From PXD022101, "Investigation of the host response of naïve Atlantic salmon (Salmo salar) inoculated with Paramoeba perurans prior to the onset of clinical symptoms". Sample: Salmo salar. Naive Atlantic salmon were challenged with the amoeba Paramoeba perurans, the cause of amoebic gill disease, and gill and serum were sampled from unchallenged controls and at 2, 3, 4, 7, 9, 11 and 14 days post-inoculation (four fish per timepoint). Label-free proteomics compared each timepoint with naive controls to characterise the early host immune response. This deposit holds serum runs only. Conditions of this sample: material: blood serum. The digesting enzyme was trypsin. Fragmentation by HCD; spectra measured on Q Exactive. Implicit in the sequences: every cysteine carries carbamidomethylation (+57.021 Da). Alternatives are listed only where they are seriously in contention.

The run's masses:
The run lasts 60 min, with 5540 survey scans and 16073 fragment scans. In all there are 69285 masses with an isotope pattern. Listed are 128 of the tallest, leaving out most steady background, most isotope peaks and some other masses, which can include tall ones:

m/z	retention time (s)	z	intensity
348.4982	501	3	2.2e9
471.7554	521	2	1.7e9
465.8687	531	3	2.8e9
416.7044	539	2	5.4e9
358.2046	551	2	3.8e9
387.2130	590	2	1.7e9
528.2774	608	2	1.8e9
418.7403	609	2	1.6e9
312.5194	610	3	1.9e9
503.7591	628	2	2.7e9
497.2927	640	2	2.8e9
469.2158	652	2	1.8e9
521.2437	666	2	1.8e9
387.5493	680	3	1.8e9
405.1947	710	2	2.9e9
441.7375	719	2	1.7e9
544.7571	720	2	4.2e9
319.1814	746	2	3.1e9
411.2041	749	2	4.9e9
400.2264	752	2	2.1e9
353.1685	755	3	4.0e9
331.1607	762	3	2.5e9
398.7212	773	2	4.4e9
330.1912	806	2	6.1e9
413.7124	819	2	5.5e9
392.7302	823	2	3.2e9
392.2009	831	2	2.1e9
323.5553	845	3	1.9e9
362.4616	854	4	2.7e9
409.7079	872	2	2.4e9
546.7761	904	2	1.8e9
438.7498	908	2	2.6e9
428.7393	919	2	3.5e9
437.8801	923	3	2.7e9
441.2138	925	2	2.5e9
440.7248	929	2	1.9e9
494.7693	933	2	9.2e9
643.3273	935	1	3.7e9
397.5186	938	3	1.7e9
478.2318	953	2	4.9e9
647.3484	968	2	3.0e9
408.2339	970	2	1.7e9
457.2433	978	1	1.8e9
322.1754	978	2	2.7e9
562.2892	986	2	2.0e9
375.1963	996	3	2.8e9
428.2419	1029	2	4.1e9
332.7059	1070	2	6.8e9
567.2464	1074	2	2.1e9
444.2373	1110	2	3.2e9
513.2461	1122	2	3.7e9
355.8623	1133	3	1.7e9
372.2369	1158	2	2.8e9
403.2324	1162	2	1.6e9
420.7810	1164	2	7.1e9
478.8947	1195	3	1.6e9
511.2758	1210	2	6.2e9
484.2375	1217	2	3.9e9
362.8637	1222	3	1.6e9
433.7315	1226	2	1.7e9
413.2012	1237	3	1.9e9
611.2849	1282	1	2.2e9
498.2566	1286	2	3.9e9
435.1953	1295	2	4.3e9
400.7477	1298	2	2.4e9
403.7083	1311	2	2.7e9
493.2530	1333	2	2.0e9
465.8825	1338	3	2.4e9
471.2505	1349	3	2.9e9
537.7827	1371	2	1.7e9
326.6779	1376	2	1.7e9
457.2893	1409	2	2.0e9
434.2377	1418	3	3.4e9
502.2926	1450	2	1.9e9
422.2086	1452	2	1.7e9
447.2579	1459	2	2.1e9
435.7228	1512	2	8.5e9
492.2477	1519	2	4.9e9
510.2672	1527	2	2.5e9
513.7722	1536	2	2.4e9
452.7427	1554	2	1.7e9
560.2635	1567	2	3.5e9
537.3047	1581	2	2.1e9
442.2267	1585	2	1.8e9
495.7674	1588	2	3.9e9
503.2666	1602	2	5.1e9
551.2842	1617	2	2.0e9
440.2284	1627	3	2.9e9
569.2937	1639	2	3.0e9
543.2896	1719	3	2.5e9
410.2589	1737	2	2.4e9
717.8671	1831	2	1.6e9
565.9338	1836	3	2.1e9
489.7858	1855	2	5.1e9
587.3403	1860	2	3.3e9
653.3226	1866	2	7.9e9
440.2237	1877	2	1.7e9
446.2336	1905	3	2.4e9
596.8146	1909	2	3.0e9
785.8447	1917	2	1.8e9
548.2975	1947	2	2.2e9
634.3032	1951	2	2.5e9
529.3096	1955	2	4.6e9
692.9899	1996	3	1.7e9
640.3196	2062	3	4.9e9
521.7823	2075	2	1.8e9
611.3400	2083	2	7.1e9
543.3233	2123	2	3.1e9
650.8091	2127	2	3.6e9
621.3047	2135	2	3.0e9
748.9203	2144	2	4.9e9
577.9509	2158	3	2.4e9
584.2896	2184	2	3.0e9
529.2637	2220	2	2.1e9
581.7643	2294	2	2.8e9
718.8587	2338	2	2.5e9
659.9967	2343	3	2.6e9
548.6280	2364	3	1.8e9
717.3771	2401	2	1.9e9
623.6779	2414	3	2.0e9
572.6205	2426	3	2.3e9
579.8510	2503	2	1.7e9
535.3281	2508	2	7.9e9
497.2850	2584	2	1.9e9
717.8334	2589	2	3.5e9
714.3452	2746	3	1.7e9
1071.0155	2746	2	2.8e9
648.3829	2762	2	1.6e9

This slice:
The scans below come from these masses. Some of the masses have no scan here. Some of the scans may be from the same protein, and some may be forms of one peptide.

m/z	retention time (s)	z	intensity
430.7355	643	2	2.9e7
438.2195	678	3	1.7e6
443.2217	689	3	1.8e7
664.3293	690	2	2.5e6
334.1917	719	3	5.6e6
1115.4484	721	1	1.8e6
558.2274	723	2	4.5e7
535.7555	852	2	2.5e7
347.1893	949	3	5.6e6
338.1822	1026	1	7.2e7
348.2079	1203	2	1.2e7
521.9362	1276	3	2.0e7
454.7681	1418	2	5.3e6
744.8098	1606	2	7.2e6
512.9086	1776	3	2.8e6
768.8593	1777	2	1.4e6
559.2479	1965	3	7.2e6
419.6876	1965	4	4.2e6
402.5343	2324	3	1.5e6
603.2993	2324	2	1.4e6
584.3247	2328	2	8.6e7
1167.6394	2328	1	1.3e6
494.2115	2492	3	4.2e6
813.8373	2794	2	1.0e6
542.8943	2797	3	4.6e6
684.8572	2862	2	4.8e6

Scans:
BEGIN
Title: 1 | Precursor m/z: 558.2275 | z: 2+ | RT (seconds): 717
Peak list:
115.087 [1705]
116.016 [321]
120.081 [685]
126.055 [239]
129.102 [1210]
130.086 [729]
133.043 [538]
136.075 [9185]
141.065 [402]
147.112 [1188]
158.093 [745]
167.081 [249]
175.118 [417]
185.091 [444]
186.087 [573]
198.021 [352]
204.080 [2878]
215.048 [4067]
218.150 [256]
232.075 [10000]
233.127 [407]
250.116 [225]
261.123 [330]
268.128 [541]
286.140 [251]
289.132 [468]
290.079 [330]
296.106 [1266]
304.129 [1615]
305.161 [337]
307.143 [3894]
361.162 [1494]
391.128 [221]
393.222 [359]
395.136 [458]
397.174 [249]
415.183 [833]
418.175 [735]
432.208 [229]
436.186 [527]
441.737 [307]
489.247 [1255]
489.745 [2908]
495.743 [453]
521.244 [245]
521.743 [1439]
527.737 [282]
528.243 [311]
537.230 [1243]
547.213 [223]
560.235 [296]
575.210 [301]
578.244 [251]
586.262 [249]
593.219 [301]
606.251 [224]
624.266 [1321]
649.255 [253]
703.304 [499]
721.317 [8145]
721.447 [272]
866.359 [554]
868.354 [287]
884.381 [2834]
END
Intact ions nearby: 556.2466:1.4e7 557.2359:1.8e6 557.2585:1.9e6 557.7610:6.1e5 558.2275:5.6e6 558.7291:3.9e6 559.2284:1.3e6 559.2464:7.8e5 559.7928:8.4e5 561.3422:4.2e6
Interpreted peaks: y1-H2O+ (129.102); y1-NH3+ (130.086); immonium C(cam) (133.043); immonium Y (136.075); y1+ (147.112); int(PS-H2O) (167.081); int(PS) (185.091); a2+ (204.080); b2+ (232.075); int(YP-CO) (233.127); int(YP) (261.123); int(PST-H2O) (268.128); int(PST) (286.140); y2-H2O+ (289.132); int(EC) (290.079); y2+ (307.143); y6++ (361.162); int(TEC) (391.128); b3+ (395.136); int(PSTE) (415.183); y3-H2O+ (418.175); y3+ (436.186); y4+ (537.230); int(PSTEC) (575.210); y5-H2O+ (606.251); y5+ (624.266); y6-H2O+ (703.304); y6+ (721.317); y7+ (884.381)
Putative peptide: ACYPSTECK
How sure: 0.99
Not ruled out: n/a

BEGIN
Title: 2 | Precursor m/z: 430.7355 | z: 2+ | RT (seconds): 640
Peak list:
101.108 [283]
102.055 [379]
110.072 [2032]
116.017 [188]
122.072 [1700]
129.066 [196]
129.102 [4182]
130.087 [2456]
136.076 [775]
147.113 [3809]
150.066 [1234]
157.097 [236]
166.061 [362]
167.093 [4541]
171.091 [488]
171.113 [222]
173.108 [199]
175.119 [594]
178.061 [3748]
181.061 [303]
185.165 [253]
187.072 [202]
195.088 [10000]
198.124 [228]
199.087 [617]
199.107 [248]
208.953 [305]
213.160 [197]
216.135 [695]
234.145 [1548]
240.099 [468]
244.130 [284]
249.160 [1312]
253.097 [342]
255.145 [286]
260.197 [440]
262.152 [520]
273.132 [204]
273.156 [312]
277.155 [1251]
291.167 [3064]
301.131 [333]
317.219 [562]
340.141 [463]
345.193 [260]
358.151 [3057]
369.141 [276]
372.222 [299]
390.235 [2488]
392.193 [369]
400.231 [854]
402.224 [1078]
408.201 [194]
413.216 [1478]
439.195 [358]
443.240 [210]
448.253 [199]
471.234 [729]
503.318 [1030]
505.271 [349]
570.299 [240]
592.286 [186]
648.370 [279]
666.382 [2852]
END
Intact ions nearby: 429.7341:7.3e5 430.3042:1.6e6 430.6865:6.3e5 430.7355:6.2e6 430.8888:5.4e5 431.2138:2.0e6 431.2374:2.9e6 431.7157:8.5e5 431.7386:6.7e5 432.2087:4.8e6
Interpreted peaks: immonium K (101.108); immonium H (110.072); y1-H2O+ (129.102); y1-NH3+ (130.087); immonium Y (136.076); y1+ (147.113); int(VG) (157.097); a2+ (167.093); int(IV-CO) (185.165); b2+ (195.088); int(IV) (213.160); y2-H2O+ (216.135); y2+ (234.145); int(VGS) (244.130); int(YI-CO) (249.160); y3-H2O+ (273.156); int(YI) (277.155); y3+ (291.167); int(HY) (301.131); b3-H2O+ (340.141); b3+ (358.151); y4-H2O+ (372.222); y4+ (390.235); y7++ (402.224); a4+ (443.240); b4+ (471.234); y5+ (503.318); b5+ (570.299); y6-H2O+ (648.370); y6+ (666.382)
Putative peptide: GHYIVGSK
How sure: 0.99
Not ruled out: n/a

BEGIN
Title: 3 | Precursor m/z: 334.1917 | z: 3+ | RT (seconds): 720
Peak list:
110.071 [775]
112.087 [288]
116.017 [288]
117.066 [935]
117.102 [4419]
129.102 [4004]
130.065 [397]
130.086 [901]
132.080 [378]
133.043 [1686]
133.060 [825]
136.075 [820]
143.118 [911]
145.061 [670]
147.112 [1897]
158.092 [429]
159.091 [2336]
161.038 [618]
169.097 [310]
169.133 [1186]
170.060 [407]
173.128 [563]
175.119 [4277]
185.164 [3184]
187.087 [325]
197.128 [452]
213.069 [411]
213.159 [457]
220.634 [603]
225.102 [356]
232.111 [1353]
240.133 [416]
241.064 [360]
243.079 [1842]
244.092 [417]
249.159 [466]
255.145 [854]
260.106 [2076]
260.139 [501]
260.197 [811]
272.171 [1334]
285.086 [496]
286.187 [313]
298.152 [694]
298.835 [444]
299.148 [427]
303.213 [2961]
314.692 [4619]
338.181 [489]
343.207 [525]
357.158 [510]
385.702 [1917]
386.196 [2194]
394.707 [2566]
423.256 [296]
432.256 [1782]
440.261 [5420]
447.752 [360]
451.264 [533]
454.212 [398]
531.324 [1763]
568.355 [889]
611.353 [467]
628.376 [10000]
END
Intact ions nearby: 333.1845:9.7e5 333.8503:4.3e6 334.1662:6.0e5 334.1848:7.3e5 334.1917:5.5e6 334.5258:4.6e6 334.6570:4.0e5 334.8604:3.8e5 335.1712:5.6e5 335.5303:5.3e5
Interpreted peaks: immonium R-NH3 (112.087); immonium C(cam) (133.043); y1-NH3+ (158.092); int(PV-CO) (169.133); y1+ (175.119); a2+ (185.164); int(PV) (197.128); b2+ (213.159); int(VC-CO) (232.111); int(VC) (260.106); y2-NH3+ (286.187); y2+ (303.213); y5++ (314.692); int(VCP) (357.158); y6-H2O++ (385.702); y6-NH3++ (386.196); y6++ (394.707); y3+ (432.256); y4+ (531.324); y5-NH3+ (611.353); y5+ (628.376)
Putative peptide: IVCPVEKR
How sure: 0.99
Not ruled out: n/a

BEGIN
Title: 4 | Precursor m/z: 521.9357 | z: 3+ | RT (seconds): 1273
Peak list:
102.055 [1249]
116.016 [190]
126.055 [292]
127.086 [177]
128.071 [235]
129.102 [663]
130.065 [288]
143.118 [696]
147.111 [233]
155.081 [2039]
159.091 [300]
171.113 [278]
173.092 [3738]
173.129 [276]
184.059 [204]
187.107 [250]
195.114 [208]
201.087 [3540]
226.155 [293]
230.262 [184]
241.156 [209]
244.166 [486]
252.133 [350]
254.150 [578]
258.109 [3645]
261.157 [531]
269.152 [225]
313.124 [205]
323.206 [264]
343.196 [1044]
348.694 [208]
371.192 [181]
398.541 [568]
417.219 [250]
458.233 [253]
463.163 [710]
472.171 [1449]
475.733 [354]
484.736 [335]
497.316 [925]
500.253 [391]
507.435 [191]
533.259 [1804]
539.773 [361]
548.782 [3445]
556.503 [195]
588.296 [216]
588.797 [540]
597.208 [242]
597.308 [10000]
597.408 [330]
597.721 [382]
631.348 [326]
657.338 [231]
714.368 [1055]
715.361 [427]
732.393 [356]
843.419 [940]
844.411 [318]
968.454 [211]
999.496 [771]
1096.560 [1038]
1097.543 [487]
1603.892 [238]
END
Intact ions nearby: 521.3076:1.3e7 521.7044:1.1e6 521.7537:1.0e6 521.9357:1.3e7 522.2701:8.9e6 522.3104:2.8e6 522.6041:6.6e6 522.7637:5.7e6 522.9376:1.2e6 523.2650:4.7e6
Interpreted peaks: immonium E (102.055); int(PG-CO) (127.086); y1-H2O+ (129.102); int(GL-CO) (143.118); y1+ (147.111); int(PG) (155.081); int(GL) (171.113); a2+ (173.092); int(PP) (195.114); b2+ (201.087); y2-H2O+ (226.155); y2+ (244.166); int(PPG) (252.133); int(PGV) (254.150); b3+ (258.109); a4+ (343.196); b4+ (371.192); y4+ (497.316); y9++ (500.253); y10-H2O++ (539.773); y10++ (548.782); y11-H2O++ (588.296); y11-NH3++ (588.797); y11++ (597.308); y5+ (657.338); y6+ (714.368); y7+ (843.419); y9+ (999.496); y10+ (1096.560)
Putative peptide: AEGLPPGVEGCPRPK
How sure: 0.99
Not ruled out: n/a

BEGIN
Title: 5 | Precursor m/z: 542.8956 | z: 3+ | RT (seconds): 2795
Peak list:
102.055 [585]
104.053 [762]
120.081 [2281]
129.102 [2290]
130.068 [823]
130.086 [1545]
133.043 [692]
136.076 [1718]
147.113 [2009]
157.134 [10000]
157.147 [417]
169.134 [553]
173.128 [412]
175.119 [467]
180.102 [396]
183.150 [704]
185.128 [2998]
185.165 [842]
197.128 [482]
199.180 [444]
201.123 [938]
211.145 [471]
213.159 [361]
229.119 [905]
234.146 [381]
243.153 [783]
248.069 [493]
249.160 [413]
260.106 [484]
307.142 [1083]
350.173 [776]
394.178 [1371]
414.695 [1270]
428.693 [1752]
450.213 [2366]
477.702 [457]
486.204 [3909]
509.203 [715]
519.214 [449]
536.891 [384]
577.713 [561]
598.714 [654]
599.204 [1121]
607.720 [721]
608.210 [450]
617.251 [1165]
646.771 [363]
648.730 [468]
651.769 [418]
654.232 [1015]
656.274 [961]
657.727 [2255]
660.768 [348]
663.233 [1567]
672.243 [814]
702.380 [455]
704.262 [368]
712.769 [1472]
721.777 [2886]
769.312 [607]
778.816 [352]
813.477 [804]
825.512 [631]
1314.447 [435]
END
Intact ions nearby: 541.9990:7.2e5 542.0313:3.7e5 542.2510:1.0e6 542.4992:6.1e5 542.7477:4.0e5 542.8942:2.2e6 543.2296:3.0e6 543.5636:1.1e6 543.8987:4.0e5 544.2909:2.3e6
Interpreted peaks: immonium E (102.055); immonium F (120.081); y1-H2O+ (129.102); y1-NH3+ (130.086); immonium C(cam) (133.043); immonium Y (136.076); y1+ (147.113); a2+ (157.134); b2+ (185.128); int(LV-CO) (185.165); int(VE-CO) (201.123); int(LV) (213.159); int(VE) (229.119); int(SC) (248.069); y2+ (307.142); y3+ (394.178); y4+ (509.203); y12+++ (519.214); p-H2O+++ (536.891); y9-H2O++ (598.714); y9-NH3++ (599.204); y9++ (607.720); y5+ (656.274); y10-H2O++ (663.233); y10++ (672.243); y11-H2O++ (712.769); y11++ (721.777); y12-H2O++ (769.312)
Putative peptide: ALVEYLEDFDSCK with a potassium ion in place of a proton (+37.956 Da); the site is not settled
How sure: 0.90
Not ruled out: n/a

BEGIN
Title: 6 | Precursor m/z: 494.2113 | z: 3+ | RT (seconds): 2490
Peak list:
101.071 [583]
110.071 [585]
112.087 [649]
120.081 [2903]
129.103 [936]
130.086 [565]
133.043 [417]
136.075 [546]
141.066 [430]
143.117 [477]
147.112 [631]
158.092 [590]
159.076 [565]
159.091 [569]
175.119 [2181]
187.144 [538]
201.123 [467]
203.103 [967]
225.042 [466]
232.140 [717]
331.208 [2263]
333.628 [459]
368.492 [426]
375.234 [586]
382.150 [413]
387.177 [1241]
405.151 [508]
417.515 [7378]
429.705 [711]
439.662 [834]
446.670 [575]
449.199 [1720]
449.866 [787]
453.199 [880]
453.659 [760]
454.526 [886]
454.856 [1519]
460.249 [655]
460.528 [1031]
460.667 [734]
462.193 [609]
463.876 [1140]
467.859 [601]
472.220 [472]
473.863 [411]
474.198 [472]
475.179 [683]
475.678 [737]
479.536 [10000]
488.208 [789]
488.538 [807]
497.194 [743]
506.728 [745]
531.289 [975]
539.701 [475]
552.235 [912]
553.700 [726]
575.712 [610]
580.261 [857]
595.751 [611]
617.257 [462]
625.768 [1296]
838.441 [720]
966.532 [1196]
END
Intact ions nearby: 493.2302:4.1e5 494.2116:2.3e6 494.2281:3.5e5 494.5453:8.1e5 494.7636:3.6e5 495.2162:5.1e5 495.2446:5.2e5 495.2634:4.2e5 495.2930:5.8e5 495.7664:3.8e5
Interpreted peaks: no ion series assigned
Putative peptide: unknown

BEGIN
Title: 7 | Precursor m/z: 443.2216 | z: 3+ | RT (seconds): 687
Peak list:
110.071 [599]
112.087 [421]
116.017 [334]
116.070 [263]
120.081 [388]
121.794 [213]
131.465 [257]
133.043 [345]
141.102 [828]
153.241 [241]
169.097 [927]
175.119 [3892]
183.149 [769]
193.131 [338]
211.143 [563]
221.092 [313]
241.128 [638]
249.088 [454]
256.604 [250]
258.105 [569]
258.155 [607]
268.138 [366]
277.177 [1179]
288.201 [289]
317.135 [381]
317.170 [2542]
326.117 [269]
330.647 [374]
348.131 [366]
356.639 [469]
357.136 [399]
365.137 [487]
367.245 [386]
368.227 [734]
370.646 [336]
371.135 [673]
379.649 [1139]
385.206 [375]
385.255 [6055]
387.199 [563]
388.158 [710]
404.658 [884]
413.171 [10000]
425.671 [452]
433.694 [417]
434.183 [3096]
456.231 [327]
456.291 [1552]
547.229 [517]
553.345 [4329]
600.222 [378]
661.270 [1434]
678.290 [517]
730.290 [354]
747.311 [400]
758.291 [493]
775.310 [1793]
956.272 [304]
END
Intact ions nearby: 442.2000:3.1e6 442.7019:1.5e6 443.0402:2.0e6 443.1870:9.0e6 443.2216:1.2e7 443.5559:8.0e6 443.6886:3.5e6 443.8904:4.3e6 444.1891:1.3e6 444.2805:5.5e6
Interpreted peaks: immonium R-NH3 (112.087); immonium C(cam) (133.043); int(PA-CO) (141.102); int(PA) (169.097); y1+ (175.119); int(PL-CO) (183.149); y3++ (193.131); int(PL) (211.143); b2-NH3+ (241.128); b2+ (258.155); y5++ (277.177); y2+ (288.201); y3-H2O+ (367.245); y3-NH3+ (368.227); b6-NH3++ (379.649); y3+ (385.255); b3+ (387.199); b6++ (388.158); y4+ (456.291); b4+ (547.229); y5+ (553.345); b5+ (661.270); b6-NH3+ (758.291); b6+ (775.310)
Putative peptide: TRECNNPAPLR
How sure: 0.99
Not ruled out: n/a

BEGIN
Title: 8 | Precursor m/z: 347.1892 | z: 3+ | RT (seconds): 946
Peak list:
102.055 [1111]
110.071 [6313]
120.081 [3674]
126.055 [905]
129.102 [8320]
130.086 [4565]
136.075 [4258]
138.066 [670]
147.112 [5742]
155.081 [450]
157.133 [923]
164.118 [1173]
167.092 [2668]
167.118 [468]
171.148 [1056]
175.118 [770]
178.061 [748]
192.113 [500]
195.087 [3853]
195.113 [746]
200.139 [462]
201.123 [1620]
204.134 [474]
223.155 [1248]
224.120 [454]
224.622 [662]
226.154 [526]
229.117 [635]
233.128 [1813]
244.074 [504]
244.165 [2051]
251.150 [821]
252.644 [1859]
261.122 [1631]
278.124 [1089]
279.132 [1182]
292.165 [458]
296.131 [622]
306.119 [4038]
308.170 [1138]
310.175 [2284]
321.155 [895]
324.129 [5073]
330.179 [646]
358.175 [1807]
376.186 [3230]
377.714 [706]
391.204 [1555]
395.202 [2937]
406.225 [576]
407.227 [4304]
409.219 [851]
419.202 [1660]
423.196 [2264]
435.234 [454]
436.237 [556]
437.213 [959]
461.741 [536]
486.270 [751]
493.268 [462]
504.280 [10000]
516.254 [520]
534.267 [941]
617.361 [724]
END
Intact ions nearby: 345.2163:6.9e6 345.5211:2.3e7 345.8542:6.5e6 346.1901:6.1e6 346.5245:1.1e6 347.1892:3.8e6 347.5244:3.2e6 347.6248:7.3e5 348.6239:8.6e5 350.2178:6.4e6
Interpreted peaks: immonium E (102.055); immonium H (110.071); y1-H2O+ (129.102); y1-NH3+ (130.086); immonium Y (136.075); y1+ (147.112); int(GH-CO) (167.092); int(PP-CO) (167.118); int(GH) (195.087); int(PP) (195.113); a2+ (201.123); int(HI-CO) (223.155); b2+ (229.117); int(PY-CO) (233.128); int(HI) (251.150); y4++ (252.644); int(PY) (261.122); y2-H2O+ (292.165); int(EGH-H2O) (306.119); int(GHI) (308.170); y2+ (310.175); int(EGH) (324.129); int(PPY) (358.175); y6++ (377.714); a4+ (395.202); y7++ (406.225); y3+ (407.227); b4+ (423.196); int(EGHI) (437.213); y8-H2O++ (461.741); y4-H2O+ (486.270); y4+ (504.280); y5+ (617.361)
Putative peptide: VEGHIPPYK
How sure: 0.99
Not ruled out: n/a

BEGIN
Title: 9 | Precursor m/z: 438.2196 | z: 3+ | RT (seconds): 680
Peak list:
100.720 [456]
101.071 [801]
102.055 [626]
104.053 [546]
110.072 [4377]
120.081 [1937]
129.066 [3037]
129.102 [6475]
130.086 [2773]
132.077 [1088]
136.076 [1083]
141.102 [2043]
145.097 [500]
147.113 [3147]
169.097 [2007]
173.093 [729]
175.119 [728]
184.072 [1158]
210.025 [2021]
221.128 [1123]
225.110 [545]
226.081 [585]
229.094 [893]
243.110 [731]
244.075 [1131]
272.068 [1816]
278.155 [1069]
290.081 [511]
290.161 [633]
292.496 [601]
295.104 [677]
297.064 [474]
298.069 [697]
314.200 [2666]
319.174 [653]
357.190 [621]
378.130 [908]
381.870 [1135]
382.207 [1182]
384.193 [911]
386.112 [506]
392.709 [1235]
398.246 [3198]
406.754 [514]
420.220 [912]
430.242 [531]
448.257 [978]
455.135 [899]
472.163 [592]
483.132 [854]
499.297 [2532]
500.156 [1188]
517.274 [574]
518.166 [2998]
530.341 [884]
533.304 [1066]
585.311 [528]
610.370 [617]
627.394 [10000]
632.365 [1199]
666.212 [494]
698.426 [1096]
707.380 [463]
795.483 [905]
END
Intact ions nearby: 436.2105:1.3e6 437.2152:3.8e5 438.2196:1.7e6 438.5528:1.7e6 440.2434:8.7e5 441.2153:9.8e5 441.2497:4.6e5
Interpreted peaks: a1+ (102.055); y1-H2O+ (129.102); y1-NH3+ (130.086); y1+ (147.113); b2-H2O+ (272.068); b2+ (290.081); y6++ (314.200); b3-H2O+ (386.112); y8++ (398.246); b4-H2O+ (500.156); b4+ (518.166); y5+ (530.341); y6-NH3+ (610.370); y6+ (627.394); y7+ (698.426); y8+ (795.483)
Putative peptide: ECNNPAPLRGGK
How sure: 0.99
Not ruled out: n/a

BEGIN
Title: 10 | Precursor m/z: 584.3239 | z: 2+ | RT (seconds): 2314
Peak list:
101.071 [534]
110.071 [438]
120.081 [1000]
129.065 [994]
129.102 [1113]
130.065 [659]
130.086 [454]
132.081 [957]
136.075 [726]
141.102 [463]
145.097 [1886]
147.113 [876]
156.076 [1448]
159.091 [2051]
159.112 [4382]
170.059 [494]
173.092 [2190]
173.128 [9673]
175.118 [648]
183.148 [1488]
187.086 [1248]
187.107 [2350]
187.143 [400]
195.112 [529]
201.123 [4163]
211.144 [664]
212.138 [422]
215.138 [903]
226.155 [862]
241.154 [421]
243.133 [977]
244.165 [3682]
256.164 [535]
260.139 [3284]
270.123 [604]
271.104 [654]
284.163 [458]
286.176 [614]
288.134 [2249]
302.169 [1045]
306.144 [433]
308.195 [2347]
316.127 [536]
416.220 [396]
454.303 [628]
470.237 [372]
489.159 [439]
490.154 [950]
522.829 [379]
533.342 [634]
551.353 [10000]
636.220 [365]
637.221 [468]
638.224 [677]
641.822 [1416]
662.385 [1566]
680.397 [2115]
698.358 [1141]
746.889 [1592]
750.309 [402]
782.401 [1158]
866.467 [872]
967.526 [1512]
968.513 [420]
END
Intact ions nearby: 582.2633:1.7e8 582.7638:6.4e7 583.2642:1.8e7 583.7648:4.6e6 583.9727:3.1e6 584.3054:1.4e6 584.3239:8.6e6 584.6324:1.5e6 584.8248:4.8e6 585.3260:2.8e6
Interpreted peaks: y1-H2O+ (129.102); y1-NH3+ (130.086); y1+ (147.113); immonium W (159.091); a2+ (173.128); int(PL-CO) (183.148); int(LT-CO) (187.143); int(PP) (195.112); b2+ (201.123); int(PL) (211.144); int(LT) (215.138); y2-H2O+ (226.155); y2+ (244.165); int(TW-CO) (260.139); int(TW-H2O) (270.123); b3-H2O+ (284.163); int(TW) (288.134); b3+ (302.169); int(PPL) (308.195); int(WE) (316.127); y4+ (454.303); b4-H2O+ (470.237); y5+ (551.353); y6-H2O+ (662.385); y6+ (680.397); y7+ (866.467); y8+ (967.526)
Putative peptide: SLTWEPPLPK
How sure: 0.99
Not ruled out: n/a

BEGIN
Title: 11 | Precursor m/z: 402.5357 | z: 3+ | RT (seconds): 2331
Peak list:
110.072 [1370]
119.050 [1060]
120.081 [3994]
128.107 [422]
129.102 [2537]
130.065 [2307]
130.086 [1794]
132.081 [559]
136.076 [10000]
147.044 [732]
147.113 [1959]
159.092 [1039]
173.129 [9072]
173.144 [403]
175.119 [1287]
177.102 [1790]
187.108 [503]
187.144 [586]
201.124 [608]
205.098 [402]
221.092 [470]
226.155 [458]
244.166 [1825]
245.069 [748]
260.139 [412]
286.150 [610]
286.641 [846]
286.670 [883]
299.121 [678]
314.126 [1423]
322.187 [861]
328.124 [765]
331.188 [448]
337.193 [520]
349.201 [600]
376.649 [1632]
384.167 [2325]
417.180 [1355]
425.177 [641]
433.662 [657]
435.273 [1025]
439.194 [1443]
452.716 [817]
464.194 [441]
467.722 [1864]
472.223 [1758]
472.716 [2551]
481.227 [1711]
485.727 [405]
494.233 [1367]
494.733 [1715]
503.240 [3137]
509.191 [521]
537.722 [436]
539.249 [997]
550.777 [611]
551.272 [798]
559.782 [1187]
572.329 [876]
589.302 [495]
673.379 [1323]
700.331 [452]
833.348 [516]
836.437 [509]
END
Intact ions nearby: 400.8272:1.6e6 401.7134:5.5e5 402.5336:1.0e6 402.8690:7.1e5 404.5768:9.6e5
Against scan 10, this peptide measures about 37.95 Da heavier. Shared peaks include that scan's b2+, y1+ and y2+.
Interpreted peaks: y1-H2O+ (129.102); y1-NH3+ (130.086); y1+ (147.113); immonium W (159.092); a2+ (173.129); b2+ (201.124); y2-H2O+ (226.155); y2+ (244.166); y7++ (452.716); y8-H2O++ (494.233); y8-NH3++ (494.733); y8++ (503.240); y9-H2O++ (550.777); y9-NH3++ (551.272); y9++ (559.782); y6-H2O+ (700.331)
Putative peptide: SLTWEPPLPK plus a potassium ion in place of a proton (+37.956 Da), site not determined
How sure: 0.90
Not ruled out: n/a

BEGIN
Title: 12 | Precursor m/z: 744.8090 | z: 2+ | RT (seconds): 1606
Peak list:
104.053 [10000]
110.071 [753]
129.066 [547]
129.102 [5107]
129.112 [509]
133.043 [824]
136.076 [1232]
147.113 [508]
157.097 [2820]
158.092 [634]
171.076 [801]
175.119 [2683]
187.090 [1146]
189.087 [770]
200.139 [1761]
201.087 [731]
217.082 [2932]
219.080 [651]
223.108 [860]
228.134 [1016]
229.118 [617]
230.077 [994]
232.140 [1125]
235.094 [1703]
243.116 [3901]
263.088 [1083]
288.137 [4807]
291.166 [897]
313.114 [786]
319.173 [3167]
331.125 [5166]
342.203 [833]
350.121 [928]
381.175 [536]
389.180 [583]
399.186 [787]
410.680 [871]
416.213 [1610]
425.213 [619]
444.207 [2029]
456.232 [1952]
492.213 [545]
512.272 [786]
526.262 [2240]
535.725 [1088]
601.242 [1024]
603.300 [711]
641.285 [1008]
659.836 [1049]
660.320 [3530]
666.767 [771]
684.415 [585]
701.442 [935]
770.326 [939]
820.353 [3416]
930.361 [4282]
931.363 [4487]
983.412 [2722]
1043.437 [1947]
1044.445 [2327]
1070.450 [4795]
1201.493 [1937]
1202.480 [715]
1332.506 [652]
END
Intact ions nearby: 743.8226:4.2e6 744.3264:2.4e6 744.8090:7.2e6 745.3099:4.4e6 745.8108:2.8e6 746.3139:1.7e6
Interpreted peaks: immonium M (104.053); immonium H (110.071); a2+ (129.102); immonium R (129.112); immonium C(cam) (133.043); immonium Y (136.076); b2+ (157.097); y1-NH3+ (158.092); y1+ (175.119); int(MS) (219.080); y2+ (232.140); int(MM-CO) (235.094); int(MM) (263.088); b3+ (288.137); y3+ (319.173); int(MMS) (350.121); y7++ (410.680); y4+ (456.232); y8++ (492.213); y9++ (535.725); y10++ (601.242); y5+ (603.300); y6+ (660.320); y11++ (666.767); y7+ (820.353); y8+ (983.412); y9+ (1070.450); y10+ (1201.493)
Putative peptide: GVMMSYCGFHSGR
How sure: 0.99
Not ruled out: n/a

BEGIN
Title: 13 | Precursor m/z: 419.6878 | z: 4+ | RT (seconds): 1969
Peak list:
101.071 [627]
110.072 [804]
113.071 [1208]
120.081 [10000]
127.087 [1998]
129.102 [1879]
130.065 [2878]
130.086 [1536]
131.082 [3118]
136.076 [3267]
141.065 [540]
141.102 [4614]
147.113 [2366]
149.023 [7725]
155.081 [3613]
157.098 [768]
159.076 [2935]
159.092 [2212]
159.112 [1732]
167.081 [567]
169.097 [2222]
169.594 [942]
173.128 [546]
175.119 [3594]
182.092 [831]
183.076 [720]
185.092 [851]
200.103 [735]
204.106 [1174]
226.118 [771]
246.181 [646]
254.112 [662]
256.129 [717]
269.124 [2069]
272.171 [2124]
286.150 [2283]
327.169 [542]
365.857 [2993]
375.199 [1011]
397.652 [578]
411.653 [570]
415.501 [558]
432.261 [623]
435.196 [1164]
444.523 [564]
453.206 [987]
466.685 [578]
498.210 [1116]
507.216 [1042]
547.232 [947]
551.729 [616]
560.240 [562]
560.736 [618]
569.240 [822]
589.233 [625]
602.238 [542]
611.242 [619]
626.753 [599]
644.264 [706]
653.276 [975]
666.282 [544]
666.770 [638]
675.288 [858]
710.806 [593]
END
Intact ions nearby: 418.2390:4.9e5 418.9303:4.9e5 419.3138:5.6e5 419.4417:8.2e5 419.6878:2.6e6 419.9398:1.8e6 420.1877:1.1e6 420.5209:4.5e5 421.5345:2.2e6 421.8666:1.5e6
Interpreted peaks: y1-H2O+ (129.102); y1-NH3+ (130.086); a2+ (131.082); immonium Y (136.076); b2-H2O+ (141.065); y1+ (147.113); b2+ (159.076); immonium W (159.092); int(GPA) (226.118); y2+ (246.181); b3+ (256.129); b4+ (327.169); y3+ (432.261); y11-H2O++ (666.282); y11-NH3++ (666.770); y11++ (675.288); y12++ (710.806)
Putative peptide: TGPAPDSTTYTNWVK, carrying a calcium ion in place of two protons (+37.947 Da) at an undetermined site
How sure: 0.90
Not ruled out: n/a

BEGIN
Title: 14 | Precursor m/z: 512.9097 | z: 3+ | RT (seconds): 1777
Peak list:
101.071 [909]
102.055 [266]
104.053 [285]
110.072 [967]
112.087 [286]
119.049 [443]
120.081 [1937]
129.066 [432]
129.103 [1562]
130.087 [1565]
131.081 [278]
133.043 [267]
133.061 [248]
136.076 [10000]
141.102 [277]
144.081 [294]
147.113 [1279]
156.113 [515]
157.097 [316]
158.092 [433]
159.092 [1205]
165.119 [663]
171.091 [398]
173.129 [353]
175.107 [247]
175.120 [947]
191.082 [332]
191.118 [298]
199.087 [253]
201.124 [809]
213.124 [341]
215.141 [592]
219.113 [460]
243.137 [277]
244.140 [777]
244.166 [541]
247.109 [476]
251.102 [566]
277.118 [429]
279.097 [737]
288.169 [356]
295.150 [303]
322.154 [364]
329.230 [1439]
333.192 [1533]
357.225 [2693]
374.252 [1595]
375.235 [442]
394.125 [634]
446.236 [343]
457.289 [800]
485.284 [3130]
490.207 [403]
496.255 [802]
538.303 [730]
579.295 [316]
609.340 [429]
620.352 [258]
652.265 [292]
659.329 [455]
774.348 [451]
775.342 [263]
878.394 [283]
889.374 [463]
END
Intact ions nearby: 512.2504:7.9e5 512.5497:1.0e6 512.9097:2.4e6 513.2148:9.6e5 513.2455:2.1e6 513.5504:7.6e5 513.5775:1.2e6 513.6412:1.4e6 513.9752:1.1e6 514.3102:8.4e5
Interpreted peaks: immonium Q (101.071); immonium R-NH3 (112.087); y1-H2O+ (129.103); y1-NH3+ (130.087); immonium Y (136.076); y1+ (147.113); immonium W (159.092); int(SI-CO) (173.129); int(SI) (201.124); b2+ (244.140); int(YD-CO) (251.102); int(YD) (279.097); a3+ (329.230); y2+ (333.192); b3+ (357.225); int(YDD) (394.125); a4+ (457.289); b4+ (485.284); y3+ (496.255); y5+ (774.348); b7+ (878.394); y6+ (889.374)
Putative peptide: RSIQYDDYYWK
How sure: 0.99
Not ruled out: n/a

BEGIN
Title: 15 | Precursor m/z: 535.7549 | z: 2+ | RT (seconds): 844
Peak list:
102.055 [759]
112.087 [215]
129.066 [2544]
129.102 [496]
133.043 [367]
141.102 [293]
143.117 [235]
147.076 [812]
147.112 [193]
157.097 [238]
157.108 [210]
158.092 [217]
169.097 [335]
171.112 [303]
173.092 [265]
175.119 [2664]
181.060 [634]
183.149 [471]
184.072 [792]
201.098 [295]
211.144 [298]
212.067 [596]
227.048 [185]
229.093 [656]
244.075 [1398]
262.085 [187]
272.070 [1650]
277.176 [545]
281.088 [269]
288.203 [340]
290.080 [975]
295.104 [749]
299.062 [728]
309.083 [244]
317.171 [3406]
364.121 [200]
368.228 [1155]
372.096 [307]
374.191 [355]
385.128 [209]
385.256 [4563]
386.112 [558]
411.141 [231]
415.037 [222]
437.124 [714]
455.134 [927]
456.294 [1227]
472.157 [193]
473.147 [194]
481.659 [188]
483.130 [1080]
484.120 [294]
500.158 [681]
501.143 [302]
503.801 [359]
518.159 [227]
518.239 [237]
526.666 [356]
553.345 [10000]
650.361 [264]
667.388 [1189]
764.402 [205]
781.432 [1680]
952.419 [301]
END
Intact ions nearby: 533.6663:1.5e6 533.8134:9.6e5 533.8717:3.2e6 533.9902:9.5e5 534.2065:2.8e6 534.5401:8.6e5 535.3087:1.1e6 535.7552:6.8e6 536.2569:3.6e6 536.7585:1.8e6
Relative to scan 9, the neutral mass is about 242.14 Da lighter. Recurring here: scan 9's b2+. Shifted by that mass, divided by the ion's charge: scan 9's y5+ to 288.203 (y2+ here), y6+ to 385.256 (y3+ here), y7+ to 456.294 (y4+ here), y8+ to 553.345 (y5+ here), y8++ to 277.176 (y5++ here).
Interpreted peaks: a1+ (102.055); immonium R-NH3 (112.087); immonium C(cam) (133.043); int(PA-CO) (141.102); y1-H2O+ (157.108); y1-NH3+ (158.092); int(PA) (169.097); y1+ (175.119); int(PL-CO) (183.149); int(NN-CO) (201.098); int(PL) (211.144); int(NN) (229.093); a2+ (262.085); b2-H2O+ (272.070); y5++ (277.176); y2+ (288.203); b2+ (290.080); y3-NH3+ (368.228); y3+ (385.256); b3-H2O+ (386.112); y4+ (456.294); b4-H2O+ (500.158); b4-NH3+ (501.143); y5+ (553.345); y6-NH3+ (650.361); y6+ (667.388); y7-NH3+ (764.402); y7+ (781.432)
Putative peptide: ECNNPAPLR
How sure: 0.99
Not ruled out: n/a

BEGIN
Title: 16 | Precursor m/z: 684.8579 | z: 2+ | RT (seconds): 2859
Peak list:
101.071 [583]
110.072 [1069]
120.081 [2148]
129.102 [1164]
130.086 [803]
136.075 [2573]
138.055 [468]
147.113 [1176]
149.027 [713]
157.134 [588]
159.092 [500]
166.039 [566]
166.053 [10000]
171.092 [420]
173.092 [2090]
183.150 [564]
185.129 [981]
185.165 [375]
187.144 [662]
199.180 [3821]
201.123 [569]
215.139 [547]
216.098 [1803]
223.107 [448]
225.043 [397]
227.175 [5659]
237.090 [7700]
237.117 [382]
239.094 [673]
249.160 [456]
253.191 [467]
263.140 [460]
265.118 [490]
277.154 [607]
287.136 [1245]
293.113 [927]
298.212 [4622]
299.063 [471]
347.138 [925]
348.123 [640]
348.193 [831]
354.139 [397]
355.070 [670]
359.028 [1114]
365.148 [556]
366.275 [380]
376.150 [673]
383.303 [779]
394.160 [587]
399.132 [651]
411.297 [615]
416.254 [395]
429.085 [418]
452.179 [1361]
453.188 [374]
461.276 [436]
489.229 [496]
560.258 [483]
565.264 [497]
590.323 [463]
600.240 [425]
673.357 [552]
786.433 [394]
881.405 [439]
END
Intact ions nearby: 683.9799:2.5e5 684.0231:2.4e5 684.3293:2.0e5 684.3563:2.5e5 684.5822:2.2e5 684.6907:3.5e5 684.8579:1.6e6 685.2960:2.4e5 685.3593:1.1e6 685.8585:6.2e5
Interpreted peaks: no ion series assigned
Putative peptide: unassigned

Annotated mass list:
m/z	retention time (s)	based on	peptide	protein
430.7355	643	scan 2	GHYIVGSK	C4b-binding protein alpha chain-like isoform X1 (A0ABM3FA09)
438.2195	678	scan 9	ECNNPAPLRGGK	CO6
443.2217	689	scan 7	TRECNNPAPLR	CO6
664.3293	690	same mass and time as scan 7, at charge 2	TRECNNPAPLR	CO6
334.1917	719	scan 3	IVCPVEKR	CO6
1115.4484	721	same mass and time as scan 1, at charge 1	ACYPSTECK	CO6
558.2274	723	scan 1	ACYPSTECK	CO6
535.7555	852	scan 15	ECNNPAPLR	CO6
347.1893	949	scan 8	VEGHIPPYK	C4b-binding protein alpha chain-like isoform X1 (A0ABM3FA09)
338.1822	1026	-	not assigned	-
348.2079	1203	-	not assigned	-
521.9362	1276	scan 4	AEGLPPGVEGCPRPK	CO6
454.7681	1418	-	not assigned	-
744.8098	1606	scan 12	GVMMSYCGFHSGR	CO6
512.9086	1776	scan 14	RSIQYDDYYWK	CO6
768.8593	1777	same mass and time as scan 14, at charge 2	RSIQYDDYYWK	CO6
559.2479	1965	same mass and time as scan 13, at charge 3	TGPAPDSTTYTNWVK + a calcium ion in place of two protons (+37.947 Da) (site open)	CO6
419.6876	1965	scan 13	TGPAPDSTTYTNWVK with a calcium ion in place of two protons (+37.947 Da); the site is not settled	CO6
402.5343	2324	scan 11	SLTWEPPLPK and a potassium ion in place of a proton (+37.956 Da), position not fixed by the fragments	CO6
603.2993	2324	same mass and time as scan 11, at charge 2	SLTWEPPLPK plus a potassium ion in place of a proton (+37.956 Da), site not determined	CO6
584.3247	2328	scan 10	SLTWEPPLPK	CO6
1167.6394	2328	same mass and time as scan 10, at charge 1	SLTWEPPLPK	CO6
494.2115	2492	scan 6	not assigned	-
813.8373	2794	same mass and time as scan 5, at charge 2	ALVEYLEDFDSCK plus a potassium ion in place of a proton (+37.956 Da), site not determined	CO6
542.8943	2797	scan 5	ALVEYLEDFDSCK + a potassium ion in place of a proton (+37.956 Da) (site open)	CO6
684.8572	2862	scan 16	not assigned	-

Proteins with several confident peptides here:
- Scans 1, 3, 4, 5, 7, 9, 10, 11, 12, 13, 14 and 15: 11 peptides of Complement component C6 (CO6, C0H9G0). These scans cover residues 49-59, 127-135, 178-185, 464-478, 514-526, 590-603, 638-652, 754-763 and 815-827 of its 940 residues.
- Scans 2 and 8: 2 peptides of C4b-binding protein alpha chain-like isoform X1 (LOC106612146, A0ABM3FA09). These scans cover residues 121-128 and 221-229 of its 313 residues.